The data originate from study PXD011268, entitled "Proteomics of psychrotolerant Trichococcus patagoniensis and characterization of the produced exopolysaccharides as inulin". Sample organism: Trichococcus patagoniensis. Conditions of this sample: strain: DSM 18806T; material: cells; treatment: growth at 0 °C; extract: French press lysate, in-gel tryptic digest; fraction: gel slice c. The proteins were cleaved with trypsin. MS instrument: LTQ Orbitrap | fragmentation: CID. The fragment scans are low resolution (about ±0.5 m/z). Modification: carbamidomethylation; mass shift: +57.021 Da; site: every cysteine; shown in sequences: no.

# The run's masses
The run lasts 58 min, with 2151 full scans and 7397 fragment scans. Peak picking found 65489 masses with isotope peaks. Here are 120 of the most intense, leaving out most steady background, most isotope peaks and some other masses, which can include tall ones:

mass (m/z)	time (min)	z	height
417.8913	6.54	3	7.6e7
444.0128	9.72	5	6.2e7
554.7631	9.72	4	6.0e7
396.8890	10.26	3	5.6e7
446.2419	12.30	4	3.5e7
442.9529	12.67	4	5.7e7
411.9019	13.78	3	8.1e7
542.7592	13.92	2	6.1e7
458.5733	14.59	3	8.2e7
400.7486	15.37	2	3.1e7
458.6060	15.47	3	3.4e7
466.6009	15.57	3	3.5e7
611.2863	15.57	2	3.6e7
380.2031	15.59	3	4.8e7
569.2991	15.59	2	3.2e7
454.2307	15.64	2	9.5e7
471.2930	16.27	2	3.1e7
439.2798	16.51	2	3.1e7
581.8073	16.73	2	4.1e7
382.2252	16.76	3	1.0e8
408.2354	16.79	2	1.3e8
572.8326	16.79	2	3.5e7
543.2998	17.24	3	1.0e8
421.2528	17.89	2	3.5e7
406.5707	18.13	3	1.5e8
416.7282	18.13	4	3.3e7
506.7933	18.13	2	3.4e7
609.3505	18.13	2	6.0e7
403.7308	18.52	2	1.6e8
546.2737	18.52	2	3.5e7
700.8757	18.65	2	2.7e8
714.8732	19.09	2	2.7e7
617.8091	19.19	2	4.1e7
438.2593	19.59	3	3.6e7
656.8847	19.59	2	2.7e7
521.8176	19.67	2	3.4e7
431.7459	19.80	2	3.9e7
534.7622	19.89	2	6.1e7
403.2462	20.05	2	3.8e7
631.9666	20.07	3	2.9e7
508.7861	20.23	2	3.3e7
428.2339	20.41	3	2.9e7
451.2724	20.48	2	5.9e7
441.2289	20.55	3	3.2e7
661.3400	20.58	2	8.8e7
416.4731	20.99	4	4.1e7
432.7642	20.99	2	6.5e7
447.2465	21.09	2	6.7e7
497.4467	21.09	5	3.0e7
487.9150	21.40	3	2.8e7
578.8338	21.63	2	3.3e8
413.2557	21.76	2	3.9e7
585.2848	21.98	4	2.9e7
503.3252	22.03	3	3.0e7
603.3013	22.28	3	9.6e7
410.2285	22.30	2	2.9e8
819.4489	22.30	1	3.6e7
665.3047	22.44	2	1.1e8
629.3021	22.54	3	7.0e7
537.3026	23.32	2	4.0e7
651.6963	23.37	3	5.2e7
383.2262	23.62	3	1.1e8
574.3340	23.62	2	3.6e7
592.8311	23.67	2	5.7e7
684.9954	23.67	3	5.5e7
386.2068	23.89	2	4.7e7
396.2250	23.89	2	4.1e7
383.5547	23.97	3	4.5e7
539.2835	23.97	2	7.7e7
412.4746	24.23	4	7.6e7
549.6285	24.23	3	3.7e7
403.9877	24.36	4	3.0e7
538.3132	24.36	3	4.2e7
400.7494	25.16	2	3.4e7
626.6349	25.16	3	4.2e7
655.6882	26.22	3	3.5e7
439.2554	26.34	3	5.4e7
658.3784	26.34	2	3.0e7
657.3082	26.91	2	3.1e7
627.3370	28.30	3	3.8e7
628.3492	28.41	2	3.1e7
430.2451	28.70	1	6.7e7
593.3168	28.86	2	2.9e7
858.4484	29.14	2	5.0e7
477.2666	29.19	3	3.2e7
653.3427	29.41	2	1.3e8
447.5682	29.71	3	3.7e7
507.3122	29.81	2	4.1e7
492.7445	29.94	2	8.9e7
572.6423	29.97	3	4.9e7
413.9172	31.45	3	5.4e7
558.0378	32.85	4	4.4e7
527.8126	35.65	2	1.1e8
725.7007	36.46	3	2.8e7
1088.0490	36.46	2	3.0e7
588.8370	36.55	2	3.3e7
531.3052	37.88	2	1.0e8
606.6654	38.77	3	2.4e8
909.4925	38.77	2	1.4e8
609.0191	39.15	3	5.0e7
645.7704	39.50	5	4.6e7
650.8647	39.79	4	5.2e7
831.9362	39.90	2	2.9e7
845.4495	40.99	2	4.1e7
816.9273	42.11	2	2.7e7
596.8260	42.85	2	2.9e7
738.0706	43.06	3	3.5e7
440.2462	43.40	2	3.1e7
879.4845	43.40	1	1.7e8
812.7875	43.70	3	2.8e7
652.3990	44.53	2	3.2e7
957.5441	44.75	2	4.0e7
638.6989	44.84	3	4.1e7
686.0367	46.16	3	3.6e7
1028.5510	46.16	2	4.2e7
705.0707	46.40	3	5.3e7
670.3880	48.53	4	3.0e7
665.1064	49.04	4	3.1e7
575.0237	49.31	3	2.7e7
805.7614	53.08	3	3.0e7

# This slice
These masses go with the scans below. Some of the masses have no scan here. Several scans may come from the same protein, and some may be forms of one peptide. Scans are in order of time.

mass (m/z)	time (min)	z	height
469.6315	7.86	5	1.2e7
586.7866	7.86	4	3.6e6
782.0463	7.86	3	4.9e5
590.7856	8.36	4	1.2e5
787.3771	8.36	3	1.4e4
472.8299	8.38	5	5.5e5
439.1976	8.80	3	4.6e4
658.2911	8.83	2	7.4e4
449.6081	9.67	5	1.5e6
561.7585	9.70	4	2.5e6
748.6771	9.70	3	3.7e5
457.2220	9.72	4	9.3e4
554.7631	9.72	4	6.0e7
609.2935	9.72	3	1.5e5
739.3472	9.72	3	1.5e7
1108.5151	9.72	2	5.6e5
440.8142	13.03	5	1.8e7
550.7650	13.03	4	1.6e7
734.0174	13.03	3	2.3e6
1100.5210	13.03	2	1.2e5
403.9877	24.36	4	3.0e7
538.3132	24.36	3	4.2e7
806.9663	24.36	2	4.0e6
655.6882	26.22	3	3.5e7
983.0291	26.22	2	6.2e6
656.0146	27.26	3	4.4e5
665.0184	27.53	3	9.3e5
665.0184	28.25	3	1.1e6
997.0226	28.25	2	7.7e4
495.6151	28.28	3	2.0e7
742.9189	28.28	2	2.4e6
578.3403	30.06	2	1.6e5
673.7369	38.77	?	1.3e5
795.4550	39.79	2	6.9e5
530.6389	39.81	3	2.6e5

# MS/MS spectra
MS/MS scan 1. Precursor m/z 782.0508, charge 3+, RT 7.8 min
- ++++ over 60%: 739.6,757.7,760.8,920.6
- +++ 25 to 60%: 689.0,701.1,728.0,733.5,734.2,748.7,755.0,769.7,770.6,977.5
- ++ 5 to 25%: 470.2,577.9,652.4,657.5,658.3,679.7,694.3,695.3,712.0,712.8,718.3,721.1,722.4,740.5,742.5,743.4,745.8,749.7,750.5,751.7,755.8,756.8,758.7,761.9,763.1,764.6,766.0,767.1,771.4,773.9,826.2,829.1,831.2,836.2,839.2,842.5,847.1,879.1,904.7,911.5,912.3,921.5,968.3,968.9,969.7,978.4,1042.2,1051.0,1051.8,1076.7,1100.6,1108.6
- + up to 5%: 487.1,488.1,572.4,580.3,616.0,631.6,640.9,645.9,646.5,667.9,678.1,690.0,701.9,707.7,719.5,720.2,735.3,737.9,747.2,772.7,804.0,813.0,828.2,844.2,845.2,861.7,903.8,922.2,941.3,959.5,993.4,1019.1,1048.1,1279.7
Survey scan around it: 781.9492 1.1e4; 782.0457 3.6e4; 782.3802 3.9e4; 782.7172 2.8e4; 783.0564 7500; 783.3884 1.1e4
Candidates, best first:
1. GSVM(ox)NPNDHPHGGGEGKSPIGRK, probability 99%
Source protein: Large ribosomal subunit protein uL2 (rplB, A0A2T5IPC1)
What each peak is: 657.5: y6 | 658.3: y6 M+1 | 689.0: y14²⁺ | 701.1: y20³⁺ | 733.5: b22³⁺ | 734.2: y21³⁺ | 751.7: b15²⁺ | 757.7: y15²⁺ | 831.2: b8 | 842.5: y8 | 911.5: y18-H2O²⁺ | 920.6: y18²⁺ | 968.3: b9 | 977.5: y19²⁺ | 1042.2: y20-H2O²⁺ | 1051.0: y20²⁺ | 1279.7: y13

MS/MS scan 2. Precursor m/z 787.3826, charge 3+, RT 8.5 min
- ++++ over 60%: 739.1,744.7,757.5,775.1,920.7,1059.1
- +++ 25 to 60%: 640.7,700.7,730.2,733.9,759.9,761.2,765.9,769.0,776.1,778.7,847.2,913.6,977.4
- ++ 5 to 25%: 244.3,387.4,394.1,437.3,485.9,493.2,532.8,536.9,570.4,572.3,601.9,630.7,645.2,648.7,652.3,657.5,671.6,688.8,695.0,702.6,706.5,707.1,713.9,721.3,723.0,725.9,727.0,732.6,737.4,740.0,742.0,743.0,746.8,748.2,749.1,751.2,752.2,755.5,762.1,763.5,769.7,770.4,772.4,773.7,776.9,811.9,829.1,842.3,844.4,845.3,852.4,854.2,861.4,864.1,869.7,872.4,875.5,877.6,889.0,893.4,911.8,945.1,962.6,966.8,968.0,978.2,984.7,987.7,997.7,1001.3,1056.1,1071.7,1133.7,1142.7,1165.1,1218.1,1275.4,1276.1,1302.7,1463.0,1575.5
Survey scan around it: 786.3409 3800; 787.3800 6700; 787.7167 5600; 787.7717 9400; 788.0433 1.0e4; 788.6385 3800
Against scan 1, the neutral mass is about 16.00 Da heavier. The peaks in common include scan 1's y6, y8, y14²⁺, y15²⁺, y18²⁺ and y19²⁺. Moved by the same mass, divided by the ion's charge: scan 1's b8 to 847.2, b15²⁺ to 759.9, b22³⁺ to 739.1, y20²⁺ to 1059.1, y20³⁺ to 706.5.
Candidates, best first:
1. GSVM(diox)NPNDHPHGGGEGKSPIGRK, probability 90%
Source protein: Large ribosomal subunit protein uL2 (rplB, A0A2T5IPC1)
What each peak is: 244.3: b3 | 570.4: y5 | 572.3: y12²⁺ | 640.7: y13²⁺ | 652.3: y19³⁺ | 657.5: y6 | 688.8: y14²⁺ | 706.5: y20³⁺ | 739.1: b22³⁺ | 757.5: y15²⁺ | 759.9: b15²⁺ | 842.3: y8 | 847.2: b8 | 852.4: b17²⁺ | 872.4: y17²⁺ | 920.7: y18²⁺ | 977.4: y19²⁺ | 1001.3: b20²⁺ | 1059.1: y20²⁺ | 1142.7: y12 | 1275.4: b12 | 1575.5: b16

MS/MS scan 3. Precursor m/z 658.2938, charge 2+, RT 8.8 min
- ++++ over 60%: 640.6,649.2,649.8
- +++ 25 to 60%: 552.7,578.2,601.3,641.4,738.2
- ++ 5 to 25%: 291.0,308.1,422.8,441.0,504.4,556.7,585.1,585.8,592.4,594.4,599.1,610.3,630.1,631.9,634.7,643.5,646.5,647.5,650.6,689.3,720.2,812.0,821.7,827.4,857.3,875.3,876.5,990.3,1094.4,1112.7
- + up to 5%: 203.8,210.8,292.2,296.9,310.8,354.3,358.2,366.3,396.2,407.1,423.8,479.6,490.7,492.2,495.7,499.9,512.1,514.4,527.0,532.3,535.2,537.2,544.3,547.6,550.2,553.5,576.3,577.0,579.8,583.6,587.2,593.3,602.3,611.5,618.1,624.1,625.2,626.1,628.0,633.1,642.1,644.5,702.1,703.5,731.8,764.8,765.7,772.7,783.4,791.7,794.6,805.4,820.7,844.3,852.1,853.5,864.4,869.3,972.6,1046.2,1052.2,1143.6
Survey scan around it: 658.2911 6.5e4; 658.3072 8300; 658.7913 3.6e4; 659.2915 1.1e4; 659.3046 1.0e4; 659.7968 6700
Candidates, best first:
1. NPNDHPHGGGEGK, probability 99%
Source protein: Large ribosomal subunit protein uL2 (rplB, A0A2T5IPC1)
What each peak is: 308.1: b3-H2O | 441.0: b4 | 504.4: y6 | 550.2: a5 | 552.7: y11²⁺ | 556.7: b11²⁺ | 578.2: b5 | 585.1: b12²⁺ | 592.4: y12-H2O²⁺ | 601.3: y12²⁺ | 624.1: y7-NH3 | 649.2: p-H2O²⁺ | 738.2: y8 | 857.3: y9-H2O | 869.3: b8 | 875.3: y9 | 990.3: y10 | 1094.4: b11-H2O

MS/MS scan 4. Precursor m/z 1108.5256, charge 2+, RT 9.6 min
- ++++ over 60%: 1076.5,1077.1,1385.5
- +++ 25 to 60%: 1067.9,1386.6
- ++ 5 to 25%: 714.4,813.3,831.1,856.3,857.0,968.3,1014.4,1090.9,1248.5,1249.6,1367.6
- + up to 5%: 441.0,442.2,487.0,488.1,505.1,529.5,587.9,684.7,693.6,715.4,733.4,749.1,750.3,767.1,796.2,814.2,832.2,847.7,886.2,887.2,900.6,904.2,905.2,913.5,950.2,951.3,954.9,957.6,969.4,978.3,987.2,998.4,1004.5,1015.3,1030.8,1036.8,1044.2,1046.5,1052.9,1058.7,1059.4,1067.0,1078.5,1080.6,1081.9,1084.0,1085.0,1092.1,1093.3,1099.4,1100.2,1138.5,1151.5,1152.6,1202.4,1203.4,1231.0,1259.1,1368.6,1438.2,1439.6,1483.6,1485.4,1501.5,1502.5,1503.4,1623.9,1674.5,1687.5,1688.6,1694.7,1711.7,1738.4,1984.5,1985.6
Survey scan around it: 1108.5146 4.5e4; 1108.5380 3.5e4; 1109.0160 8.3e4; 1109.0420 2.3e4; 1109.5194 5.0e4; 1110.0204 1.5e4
Relative to scan 1, this peptide measures about 128.09 Da lighter. Shared peaks include scan 1's b8 and b9. Shifted by that mass, divided by the ion's charge: that scan's y8 to 714.4 (y7 here), y13 to 1151.5 (y12 here), y18²⁺ to 856.3 (y17²⁺ here), y19²⁺ to 913.5 (y18²⁺ here).
Candidates, best first:
1. GSVM(ox)NPNDHPHGGGEGKSPIGR, probability 99%
Source protein: Large ribosomal subunit protein uL2 (rplB, A0A2T5IPC1)
What each peak is: 442.2: y4 | 714.4: y7 | 715.4: y7 M+1 | 813.3: b8-H2O | 831.1: b8 | 832.2: b8 M+1 | 856.3: y17²⁺ | 913.5: y18²⁺ | 951.3: b9-NH3 | 968.3: b9 | 969.4: b9 M+1 | 1014.4: y11 | 1015.3: y11 M+1 | 1099.4: p-H2O²⁺ | 1151.5: y12 | 1152.6: y12 M+1 | 1202.4: b11 | 1203.4: b11 M+1 | 1248.5: y13 | 1249.6: y13 M+1 | 1367.6: y14-H2O | 1385.5: y14 | 1386.6: y14 M+1 | 1502.5: b15 | 1503.4: b15 M+1 | 1687.5: b17 | 1688.6: b17 M+1 | 1711.7: y17

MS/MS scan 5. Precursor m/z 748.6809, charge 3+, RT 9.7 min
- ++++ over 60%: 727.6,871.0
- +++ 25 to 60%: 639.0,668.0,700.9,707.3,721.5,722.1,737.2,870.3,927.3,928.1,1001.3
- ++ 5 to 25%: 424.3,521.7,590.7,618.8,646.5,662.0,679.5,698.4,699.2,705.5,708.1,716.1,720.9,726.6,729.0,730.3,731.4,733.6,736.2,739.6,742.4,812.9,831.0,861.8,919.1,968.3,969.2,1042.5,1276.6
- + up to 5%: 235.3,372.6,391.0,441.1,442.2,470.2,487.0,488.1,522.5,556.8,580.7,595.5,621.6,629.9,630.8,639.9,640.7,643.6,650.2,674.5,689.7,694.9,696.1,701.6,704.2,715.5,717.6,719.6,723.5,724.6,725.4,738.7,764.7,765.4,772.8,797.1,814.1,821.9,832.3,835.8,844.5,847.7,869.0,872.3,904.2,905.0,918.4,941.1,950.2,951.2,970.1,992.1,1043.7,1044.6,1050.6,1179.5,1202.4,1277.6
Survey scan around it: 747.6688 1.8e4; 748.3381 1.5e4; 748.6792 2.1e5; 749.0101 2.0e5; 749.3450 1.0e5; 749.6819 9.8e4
Relative to scan 4, the neutral mass is about 27.98 Da heavier. The peaks in common include that scan's b9, b11 and y4. Moved by the same mass, divided by the ion's charge: scan 4's y7 to 742.4, y11 to 1042.5, y12 to 1179.5, y13 to 1276.6, y17²⁺ to 870.3.
Candidates, best first:
1. GSVM(ox)NPNDHPHGGGEGKS(fo)PIGR, probability 85%
Source protein: Large ribosomal subunit protein uL2 (rplB, A0A2T5IPC1)
What each peak is: 391.0: b4 | 442.2: y4 | 590.7: y12²⁺ | 639.0: y13²⁺ | 668.0: y19³⁺ | 698.4: b7-H2O or y14-H2O²⁺ | 699.2: b7-NH3 or y14-NH3²⁺ | 700.9: y20³⁺ | 707.3: y14²⁺ | 742.4: y7 | 821.9: y16²⁺ | 870.3: y17²⁺ | 927.3: y18²⁺ | 968.3: b9 | 1001.3: y19²⁺ | 1042.5: y11 | 1043.7: y11 M+1 | 1050.6: y20²⁺ | 1179.5: y12 | 1202.4: b11 | 1276.6: y13 | 1277.6: y13 M+1

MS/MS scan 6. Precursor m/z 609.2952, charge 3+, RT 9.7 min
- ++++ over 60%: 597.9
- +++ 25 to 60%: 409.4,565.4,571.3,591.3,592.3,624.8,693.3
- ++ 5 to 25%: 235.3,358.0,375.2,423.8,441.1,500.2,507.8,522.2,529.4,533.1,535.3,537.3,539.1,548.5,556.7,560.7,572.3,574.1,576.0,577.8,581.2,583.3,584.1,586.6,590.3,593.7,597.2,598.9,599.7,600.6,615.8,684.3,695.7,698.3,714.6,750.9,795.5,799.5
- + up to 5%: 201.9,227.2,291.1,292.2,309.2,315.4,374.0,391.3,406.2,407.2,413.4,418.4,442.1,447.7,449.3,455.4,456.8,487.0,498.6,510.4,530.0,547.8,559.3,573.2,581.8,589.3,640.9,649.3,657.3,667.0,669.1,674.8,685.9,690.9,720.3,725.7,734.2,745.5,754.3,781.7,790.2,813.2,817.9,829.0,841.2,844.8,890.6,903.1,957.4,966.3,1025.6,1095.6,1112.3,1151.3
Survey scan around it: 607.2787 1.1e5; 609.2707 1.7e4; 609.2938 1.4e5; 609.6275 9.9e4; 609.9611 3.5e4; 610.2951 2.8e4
Candidates, best first:
1. NPNDHPHGGGEGKSPIGR, probability 99%
Source protein: Large ribosomal subunit protein uL2 (rplB, A0A2T5IPC1)
What each peak is: 358.0: y7²⁺ | 441.1: b4 | 507.8: y11²⁺ | 529.4: y5 | 539.1: y16³⁺ | 556.7: b11²⁺ | 571.3: y17³⁺ | 624.8: y13²⁺ | 714.6: y7 | 750.9: y15²⁺ | 957.4: y10

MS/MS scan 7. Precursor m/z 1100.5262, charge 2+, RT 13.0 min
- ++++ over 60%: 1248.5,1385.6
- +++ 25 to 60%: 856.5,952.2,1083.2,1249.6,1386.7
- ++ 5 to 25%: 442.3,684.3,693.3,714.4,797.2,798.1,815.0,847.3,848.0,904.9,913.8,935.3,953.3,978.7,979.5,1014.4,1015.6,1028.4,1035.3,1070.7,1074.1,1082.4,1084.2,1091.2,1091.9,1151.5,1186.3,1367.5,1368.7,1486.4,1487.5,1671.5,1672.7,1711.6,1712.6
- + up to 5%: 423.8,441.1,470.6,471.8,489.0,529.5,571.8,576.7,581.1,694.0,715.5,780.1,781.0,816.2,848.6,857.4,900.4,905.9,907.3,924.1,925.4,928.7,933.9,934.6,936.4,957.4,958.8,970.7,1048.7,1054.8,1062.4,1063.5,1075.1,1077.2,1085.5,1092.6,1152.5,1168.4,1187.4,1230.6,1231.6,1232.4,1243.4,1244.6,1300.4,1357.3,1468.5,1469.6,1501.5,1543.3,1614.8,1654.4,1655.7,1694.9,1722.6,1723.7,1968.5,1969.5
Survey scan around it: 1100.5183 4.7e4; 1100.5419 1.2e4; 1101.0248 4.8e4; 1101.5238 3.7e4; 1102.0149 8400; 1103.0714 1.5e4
Relative to scan 4, the neutral mass is about 16.00 Da lighter. Recurring here: that scan's y7, y11, y12, y13, y14, y17, y17²⁺ and y18²⁺. Moved by the same mass: that scan's b8 to 815.0, b9 to 952.2, b11 to 1186.3, b15 to 1486.4, b17 to 1671.5.
Candidates, best first:
1. GSVMNPNDHPHGGGEGKSPIGR, probability 99%
Source protein: Large ribosomal subunit protein uL2 (rplB, A0A2T5IPC1)
What each peak is: 442.3: y4 | 489.0: b5 | 693.3: y14²⁺ | 714.4: y7 | 715.5: y7 M+1 | 797.2: b8-H2O | 815.0: b8 | 856.5: y17²⁺ | 900.4: y9 | 913.8: y18²⁺ | 935.3: b9-NH3 | 936.4: b9-NH3 M+1 | 952.2: b9 | 953.3: b9 M+1 | 957.4: y10 | 1014.4: y11 | 1015.6: y11 M+1 | 1028.4: y20²⁺ | 1151.5: y12 | 1152.5: y12 M+1 | 1168.4: b11-H2O | 1186.3: b11 | 1187.4: b11 M+1 | 1230.6: y13-H2O | 1243.4: b12 | 1248.5: y13 | 1249.6: y13 M+1 | 1300.4: b13 | 1357.3: b14 | 1367.5: y14-H2O | 1368.7: y14-NH3 | 1385.6: y14 | 1386.7: y14 M+1 | 1468.5: b15-H2O | 1469.6: b15-NH3 | 1486.4: b15 | 1487.5: b15 M+1 | 1671.5: b17 | 1711.6: y17 | 1712.6: y17 M+1

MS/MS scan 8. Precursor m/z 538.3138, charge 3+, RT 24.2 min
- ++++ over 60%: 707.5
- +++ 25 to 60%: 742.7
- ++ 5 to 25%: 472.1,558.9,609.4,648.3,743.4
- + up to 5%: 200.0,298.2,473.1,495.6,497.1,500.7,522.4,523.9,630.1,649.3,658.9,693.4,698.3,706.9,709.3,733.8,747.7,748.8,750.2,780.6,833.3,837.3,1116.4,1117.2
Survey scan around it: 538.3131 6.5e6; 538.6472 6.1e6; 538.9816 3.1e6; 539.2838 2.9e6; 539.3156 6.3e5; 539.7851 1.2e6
Candidates, best first:
1. KAPVTPWGKPALGYK, probability 99%
Source protein: Large ribosomal subunit protein uL2 (rplB, A0A2T5IPC1)
What each peak is: 472.1: y13³⁺ | 497.1: b5 | 609.4: y11²⁺ | 648.3: y6 | 649.3: y6 M+1 | 658.9: y12²⁺ | 698.3: y13-H2O²⁺ | 707.5: y13²⁺ | 742.7: y14²⁺ | 833.3: y8 | 837.3: b8 | 1116.4: y10 | 1117.2: y10 M+1

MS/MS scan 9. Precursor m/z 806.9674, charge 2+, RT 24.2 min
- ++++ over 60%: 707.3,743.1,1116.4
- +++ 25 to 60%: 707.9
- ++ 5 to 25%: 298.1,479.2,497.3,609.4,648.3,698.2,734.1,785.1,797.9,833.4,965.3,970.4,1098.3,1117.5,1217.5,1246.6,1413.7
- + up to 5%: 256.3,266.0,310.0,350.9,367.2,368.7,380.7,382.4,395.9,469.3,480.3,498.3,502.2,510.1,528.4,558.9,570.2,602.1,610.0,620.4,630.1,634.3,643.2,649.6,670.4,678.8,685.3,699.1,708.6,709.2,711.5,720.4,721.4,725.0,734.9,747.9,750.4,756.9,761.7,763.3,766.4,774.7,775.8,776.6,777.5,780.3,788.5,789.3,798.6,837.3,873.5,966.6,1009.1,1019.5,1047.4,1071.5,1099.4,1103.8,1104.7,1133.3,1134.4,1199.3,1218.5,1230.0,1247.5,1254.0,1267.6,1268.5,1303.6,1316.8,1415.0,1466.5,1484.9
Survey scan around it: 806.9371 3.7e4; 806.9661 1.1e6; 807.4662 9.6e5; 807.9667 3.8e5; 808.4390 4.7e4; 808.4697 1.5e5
Same neutral mass as scan 8, in a different charge state and at about the same time. Recurring here: scan 8's b5, b8, y6, y8, y10, y11²⁺, y13²⁺ and y14²⁺.
Candidates, best first:
1. KAPVTPWGKPALGYK, probability 99%
Source protein: Large ribosomal subunit protein uL2 (rplB, A0A2T5IPC1)
What each peak is: 367.2: y3 | 469.3: a5 | 479.2: b5-H2O | 497.3: b5 | 498.3: b5 M+1 | 609.4: y11²⁺ | 648.3: y6 | 698.2: y13-H2O²⁺ | 707.3: y13²⁺ | 734.1: b14²⁺ or y14-H2O²⁺ | 743.1: y14²⁺ | 780.3: b7 | 797.9: p-H2O²⁺ | 833.4: y8 | 837.3: b8 | 965.3: b9 | 1019.5: y9 | 1116.4: y10 | 1117.5: y10 M+1 | 1217.5: y11 | 1218.5: y11 M+1 | 1246.6: b12 | 1247.5: b12 M+1 | 1303.6: b13 | 1316.8: y12 | 1413.7: y13

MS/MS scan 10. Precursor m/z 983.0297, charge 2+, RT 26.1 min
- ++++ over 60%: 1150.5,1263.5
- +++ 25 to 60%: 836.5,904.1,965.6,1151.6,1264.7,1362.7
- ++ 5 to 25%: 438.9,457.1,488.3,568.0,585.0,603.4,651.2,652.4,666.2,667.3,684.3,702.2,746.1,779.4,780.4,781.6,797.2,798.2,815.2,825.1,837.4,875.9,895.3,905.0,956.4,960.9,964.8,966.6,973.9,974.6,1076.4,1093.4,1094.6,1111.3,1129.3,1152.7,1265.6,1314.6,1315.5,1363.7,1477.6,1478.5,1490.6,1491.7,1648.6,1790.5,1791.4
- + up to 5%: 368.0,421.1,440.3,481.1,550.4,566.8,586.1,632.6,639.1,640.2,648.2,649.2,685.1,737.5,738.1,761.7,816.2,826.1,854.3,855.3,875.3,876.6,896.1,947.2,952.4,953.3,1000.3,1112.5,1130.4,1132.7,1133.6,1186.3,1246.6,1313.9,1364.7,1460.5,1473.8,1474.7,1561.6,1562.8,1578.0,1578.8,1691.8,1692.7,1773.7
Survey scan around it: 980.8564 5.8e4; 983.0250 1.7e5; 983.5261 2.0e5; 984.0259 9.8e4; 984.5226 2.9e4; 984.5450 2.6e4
Candidates, best first:
1. SAGTSAQVLGQEGKYTLVR, probability 99%
Source protein: Large ribosomal subunit protein uL2 (rplB, A0A2T5IPC1)
What each peak is: 457.1: b6-H2O | 488.3: y4 | 603.4: b7 | 651.2: y5 | 652.4: y5 M+1 | 684.3: b8-H2O | 702.2: b8 | 746.1: y13²⁺ | 779.4: y6 | 780.4: y6 M+1 | 781.6: y14²⁺ | 797.2: b9-H2O | 815.2: b9 | 816.2: b9 M+1 | 825.1: y15²⁺ | 836.5: y7 | 837.4: y7 M+1 | 854.3: b10-H2O | 904.1: y17²⁺ | 965.6: y8 | 966.6: y8 M+1 | 973.9: p-H2O²⁺ | 1000.3: b11 | 1076.4: y9-NH3 | 1093.4: y9 | 1094.6: y9 M+1 | 1133.6: y10-NH3 | 1150.5: y10 | 1151.6: y10 M+1 | 1246.6: y11-NH3 | 1263.5: y11 | 1264.7: y11 M+1 | 1314.6: b14 | 1315.5: b14 M+1 | 1362.7: y12 | 1363.7: y12 M+1 | 1460.5: b15-NH3 | 1473.8: y13-NH3 | 1474.7: y13-NH3 M+1 | 1477.6: b15 | 1478.5: b15 M+1 | 1490.6: y13 | 1491.7: y13 M+1 | 1578.8: b16 | 1691.8: b17 | 1692.7: b17 M+1 | 1790.5: b18 | 1791.4: b18 M+1

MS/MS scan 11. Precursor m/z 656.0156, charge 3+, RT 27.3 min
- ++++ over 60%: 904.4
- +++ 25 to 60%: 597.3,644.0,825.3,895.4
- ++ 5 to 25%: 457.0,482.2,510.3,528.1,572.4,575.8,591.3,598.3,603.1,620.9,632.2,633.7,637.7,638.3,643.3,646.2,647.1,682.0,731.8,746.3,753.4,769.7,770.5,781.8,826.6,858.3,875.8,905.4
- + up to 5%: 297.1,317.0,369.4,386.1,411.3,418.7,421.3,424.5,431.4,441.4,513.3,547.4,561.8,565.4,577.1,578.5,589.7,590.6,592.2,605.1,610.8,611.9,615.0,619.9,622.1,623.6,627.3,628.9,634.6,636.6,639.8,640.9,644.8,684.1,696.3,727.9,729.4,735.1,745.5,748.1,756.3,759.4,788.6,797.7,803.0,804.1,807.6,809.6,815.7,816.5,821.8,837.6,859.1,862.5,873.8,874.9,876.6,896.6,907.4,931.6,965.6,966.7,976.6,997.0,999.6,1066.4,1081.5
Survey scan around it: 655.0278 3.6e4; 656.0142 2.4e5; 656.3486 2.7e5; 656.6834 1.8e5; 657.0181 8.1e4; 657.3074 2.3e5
Relative to scan 10, the neutral mass is about 0.98 Da heavier. Recurring here: scan 10's y8, y13²⁺, y15²⁺ and y17²⁺.
Candidates, best first:
1. SAGTSAQ(deam)VLGQEGKYTLVR, probability 90%
Source protein: Large ribosomal subunit protein uL2 (rplB, A0A2T5IPC1)
What each peak is: 575.8: y10²⁺ | 746.3: y13²⁺ | 825.3: y15²⁺ | 875.8: y16²⁺ | 904.4: y17²⁺ | 965.6: y8

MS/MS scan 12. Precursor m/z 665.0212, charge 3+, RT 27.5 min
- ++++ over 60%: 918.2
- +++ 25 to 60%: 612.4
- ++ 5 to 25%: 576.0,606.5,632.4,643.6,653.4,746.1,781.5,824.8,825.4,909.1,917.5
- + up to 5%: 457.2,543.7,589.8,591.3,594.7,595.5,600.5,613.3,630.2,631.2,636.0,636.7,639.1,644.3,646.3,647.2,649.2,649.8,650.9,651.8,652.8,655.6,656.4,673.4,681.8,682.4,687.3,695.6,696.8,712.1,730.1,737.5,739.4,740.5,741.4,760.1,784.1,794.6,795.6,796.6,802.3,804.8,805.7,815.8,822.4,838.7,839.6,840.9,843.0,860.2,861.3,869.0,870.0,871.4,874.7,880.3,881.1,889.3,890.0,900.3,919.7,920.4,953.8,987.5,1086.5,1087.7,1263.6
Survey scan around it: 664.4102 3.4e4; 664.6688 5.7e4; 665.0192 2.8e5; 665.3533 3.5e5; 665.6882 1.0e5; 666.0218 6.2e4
Candidates, best first:
1. SAGT(fo)SAQVLGQEGKYTLVR, probability 45%
2. SAGTS(fo)AQVLGQEGKYTLVR, probability 40%
Source protein: Large ribosomal subunit protein uL2 (rplB, A0A2T5IPC1)
What each peak is (top candidate): 576.0: y10²⁺ | 606.5: y17-H2O³⁺ | 612.4: y17³⁺ | 631.2: b7 | 632.4: y11²⁺ | 681.8: y12²⁺ | 746.1: y13²⁺ | 781.5: y14²⁺ | 824.8: y15²⁺ | 900.3: b10 | 918.2: y17²⁺

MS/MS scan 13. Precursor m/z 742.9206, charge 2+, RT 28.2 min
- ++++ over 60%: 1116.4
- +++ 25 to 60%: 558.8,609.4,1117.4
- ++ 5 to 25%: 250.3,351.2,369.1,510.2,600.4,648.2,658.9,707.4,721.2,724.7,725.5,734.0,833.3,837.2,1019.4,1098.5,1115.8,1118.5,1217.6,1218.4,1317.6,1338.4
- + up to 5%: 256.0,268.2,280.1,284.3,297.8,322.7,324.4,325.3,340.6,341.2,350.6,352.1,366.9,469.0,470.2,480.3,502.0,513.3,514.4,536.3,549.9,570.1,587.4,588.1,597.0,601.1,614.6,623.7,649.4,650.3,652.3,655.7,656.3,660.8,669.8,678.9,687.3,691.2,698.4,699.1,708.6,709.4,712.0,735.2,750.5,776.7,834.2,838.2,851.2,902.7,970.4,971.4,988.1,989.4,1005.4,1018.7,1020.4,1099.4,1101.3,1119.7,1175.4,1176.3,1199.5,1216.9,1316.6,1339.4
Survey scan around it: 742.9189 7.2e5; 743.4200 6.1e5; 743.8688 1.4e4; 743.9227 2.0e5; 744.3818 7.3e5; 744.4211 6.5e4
Relative to scan 8, the neutral mass is about 128.09 Da lighter. Shared peaks include that scan's y6, y8, y10, y11²⁺, y12²⁺ and y13²⁺. Moved by the same mass: that scan's b5 to 369.1 (b4 here).
Candidates, best first:
1. APVTPWGKPALGYK, probability 99%
Source protein: Large ribosomal subunit protein uL2 (rplB, A0A2T5IPC1)
What each peak is: 366.9: y3 | 369.1: b4 | 510.2: y9²⁺ | 558.8: y10²⁺ | 609.4: y11²⁺ | 648.2: y6 | 649.4: y6 M+1 | 652.3: b6 | 658.9: y12²⁺ | 707.4: y13²⁺ | 734.0: p-H2O²⁺ | 833.3: y8 | 834.2: y8 M+1 | 837.2: b8 | 838.2: b8 M+1 | 1005.4: b10 | 1019.4: y9 | 1020.4: y9 M+1 | 1098.5: y10-H2O | 1116.4: y10 | 1117.4: y10 M+1 | 1118.5: b11 | 1119.7: b11 M+1 | 1175.4: b12 | 1176.3: b12 M+1 | 1217.6: y11 | 1218.4: y11 M+1 | 1316.6: y12

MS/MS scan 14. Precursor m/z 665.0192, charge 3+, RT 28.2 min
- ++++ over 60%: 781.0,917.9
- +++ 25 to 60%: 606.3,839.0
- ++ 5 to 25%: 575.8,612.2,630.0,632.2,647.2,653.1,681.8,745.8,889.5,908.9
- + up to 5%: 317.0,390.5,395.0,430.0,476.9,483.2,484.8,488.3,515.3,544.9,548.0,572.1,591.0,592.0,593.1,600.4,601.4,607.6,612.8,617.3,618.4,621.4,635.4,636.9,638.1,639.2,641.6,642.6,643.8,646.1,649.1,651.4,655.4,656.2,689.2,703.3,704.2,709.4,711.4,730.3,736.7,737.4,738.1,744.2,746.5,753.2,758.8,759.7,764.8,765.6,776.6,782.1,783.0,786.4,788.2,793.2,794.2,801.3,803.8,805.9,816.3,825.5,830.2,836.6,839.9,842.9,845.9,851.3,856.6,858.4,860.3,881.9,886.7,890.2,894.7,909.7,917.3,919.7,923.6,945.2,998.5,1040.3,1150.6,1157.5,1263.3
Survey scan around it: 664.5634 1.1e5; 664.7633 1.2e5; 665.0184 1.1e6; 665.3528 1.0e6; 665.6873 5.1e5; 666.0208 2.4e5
Compared with scan 10, the neutral mass is about 27.99 Da heavier. Recurring here: scan 10's y5, y7 and y13²⁺. Moved by the same mass, divided by the ion's charge: that scan's y15²⁺ to 839.0, y17²⁺ to 917.9.
Candidates, best first:
1. SAGTS(fo)AQVLGQEGKYTLVR, probability 90%
Source protein: Large ribosomal subunit protein uL2 (rplB, A0A2T5IPC1)
What each peak is: 575.8: y10²⁺ | 612.2: y17³⁺ | 630.0: y18-H2O³⁺ | 632.2: y11²⁺ | 651.4: y5 | 681.8: y12²⁺ | 745.8: y13²⁺ | 781.0: y14²⁺ | 836.6: y7 | 839.0: y15²⁺ | 889.5: y16²⁺ | 908.9: y17-H2O²⁺ | 917.9: y17²⁺

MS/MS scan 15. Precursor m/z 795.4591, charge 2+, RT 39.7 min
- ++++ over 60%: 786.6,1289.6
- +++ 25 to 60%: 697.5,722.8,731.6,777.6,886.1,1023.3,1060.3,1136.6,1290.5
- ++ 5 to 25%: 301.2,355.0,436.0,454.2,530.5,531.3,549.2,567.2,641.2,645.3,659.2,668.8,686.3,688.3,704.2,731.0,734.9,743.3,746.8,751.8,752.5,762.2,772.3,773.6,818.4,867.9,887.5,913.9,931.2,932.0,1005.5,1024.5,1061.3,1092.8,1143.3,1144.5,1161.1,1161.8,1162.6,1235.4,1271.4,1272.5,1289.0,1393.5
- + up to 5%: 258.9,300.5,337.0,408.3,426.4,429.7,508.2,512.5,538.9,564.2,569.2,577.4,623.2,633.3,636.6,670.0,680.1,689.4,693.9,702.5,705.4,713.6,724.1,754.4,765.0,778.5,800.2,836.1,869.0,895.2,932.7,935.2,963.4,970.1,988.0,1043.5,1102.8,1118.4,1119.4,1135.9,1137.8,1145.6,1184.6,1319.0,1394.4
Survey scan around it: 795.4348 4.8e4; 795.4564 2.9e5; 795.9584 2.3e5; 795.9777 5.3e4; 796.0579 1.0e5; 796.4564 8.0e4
Candidates, best first:
1. PVGTVIHNIETKPGK, probability 99%
Source protein: Large ribosomal subunit protein uL2 (rplB, A0A2T5IPC1)
What each peak is: 301.2: y3 | 337.0: b4-H2O | 355.0: b4 | 436.0: b5-H2O | 454.2: b5 | 549.2: b6-H2O | 567.2: b6 | 641.2: y6-H2O | 645.3: b12²⁺ | 659.2: y6 | 686.3: b7-H2O | 688.3: y13-H2O²⁺ | 697.5: y13²⁺ | 704.2: b7 | 705.4: b7 M+1 | 754.4: y7-H2O | 772.3: y7 | 786.6: p-H2O²⁺ | 800.2: b8-H2O | 818.4: b8 | 886.1: y8 | 931.2: b9 | 1005.5: y9-H2O | 1023.3: y9 | 1024.5: y9 M+1 | 1043.5: b10-NH3 | 1060.3: b10 | 1061.3: b10 M+1 | 1118.4: y10-H2O | 1119.4: y10-NH3 | 1136.6: y10 | 1235.4: y11 | 1271.4: b12-H2O | 1289.6: b12 | 1290.5: b12 M+1

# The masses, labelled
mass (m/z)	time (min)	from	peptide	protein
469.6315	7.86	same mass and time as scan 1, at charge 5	GSVM(ox)NPNDHPHGGGEGKSPIGRK	rplB
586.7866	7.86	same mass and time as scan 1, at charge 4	GSVM(ox)NPNDHPHGGGEGKSPIGRK	rplB
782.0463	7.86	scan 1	GSVM(ox)NPNDHPHGGGEGKSPIGRK	rplB
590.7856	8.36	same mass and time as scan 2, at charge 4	GSVM(diox)NPNDHPHGGGEGKSPIGRK	rplB
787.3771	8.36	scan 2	GSVM(diox)NPNDHPHGGGEGKSPIGRK	rplB
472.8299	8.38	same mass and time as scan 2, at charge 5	GSVM(diox)NPNDHPHGGGEGKSPIGRK	rplB
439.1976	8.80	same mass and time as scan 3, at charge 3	NPNDHPHGGGEGK	rplB
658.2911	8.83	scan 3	NPNDHPHGGGEGK	rplB
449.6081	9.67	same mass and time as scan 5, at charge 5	GSVM(ox)NPNDHPHGGGEGKS(fo)PIGR	rplB
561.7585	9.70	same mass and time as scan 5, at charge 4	GSVM(ox)NPNDHPHGGGEGKS(fo)PIGR	rplB
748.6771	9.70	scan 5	GSVM(ox)NPNDHPHGGGEGKS(fo)PIGR	rplB
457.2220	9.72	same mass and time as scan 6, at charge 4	NPNDHPHGGGEGKSPIGR	rplB
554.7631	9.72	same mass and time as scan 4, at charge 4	GSVM(ox)NPNDHPHGGGEGKSPIGR	rplB
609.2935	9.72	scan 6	NPNDHPHGGGEGKSPIGR	rplB
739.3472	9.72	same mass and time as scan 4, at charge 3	GSVM(ox)NPNDHPHGGGEGKSPIGR	rplB
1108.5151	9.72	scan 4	GSVM(ox)NPNDHPHGGGEGKSPIGR	rplB
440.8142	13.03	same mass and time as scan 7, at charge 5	GSVMNPNDHPHGGGEGKSPIGR	rplB
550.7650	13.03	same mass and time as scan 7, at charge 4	GSVMNPNDHPHGGGEGKSPIGR	rplB
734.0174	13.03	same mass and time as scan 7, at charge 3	GSVMNPNDHPHGGGEGKSPIGR	rplB
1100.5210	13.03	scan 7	GSVMNPNDHPHGGGEGKSPIGR	rplB
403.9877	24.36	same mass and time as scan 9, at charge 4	KAPVTPWGKPALGYK	rplB
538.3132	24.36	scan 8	KAPVTPWGKPALGYK	rplB
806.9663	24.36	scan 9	KAPVTPWGKPALGYK	rplB
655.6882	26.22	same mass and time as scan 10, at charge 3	SAGTSAQVLGQEGKYTLVR	rplB
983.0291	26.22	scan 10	SAGTSAQVLGQEGKYTLVR	rplB
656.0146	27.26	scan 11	SAGTSAQ(deam)VLGQEGKYTLVR	rplB
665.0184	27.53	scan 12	SAGT(fo)SAQVLGQEGKYTLVR (site uncertain)	rplB
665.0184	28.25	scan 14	SAGTS(fo)AQVLGQEGKYTLVR	rplB
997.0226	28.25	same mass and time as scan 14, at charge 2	SAGTS(fo)AQVLGQEGKYTLVR	rplB
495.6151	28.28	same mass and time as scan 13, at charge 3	APVTPWGKPALGYK	rplB
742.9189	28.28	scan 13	APVTPWGKPALGYK	rplB
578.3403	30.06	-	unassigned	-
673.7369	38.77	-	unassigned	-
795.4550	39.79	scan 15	PVGTVIHNIETKPGK	rplB
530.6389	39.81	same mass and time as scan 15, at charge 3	PVGTVIHNIETKPGK	rplB

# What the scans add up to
- Scans 1, 2, 3, 4, 5, 6, 7, 8, 9, 10, 11, 12, 13, 14 and 15: 8 peptides of Large ribosomal subunit protein uL2 (rplB, A0A2T5IPC1). These scans cover residues 136-150, 157-175 and 222-258 of its 276 residues.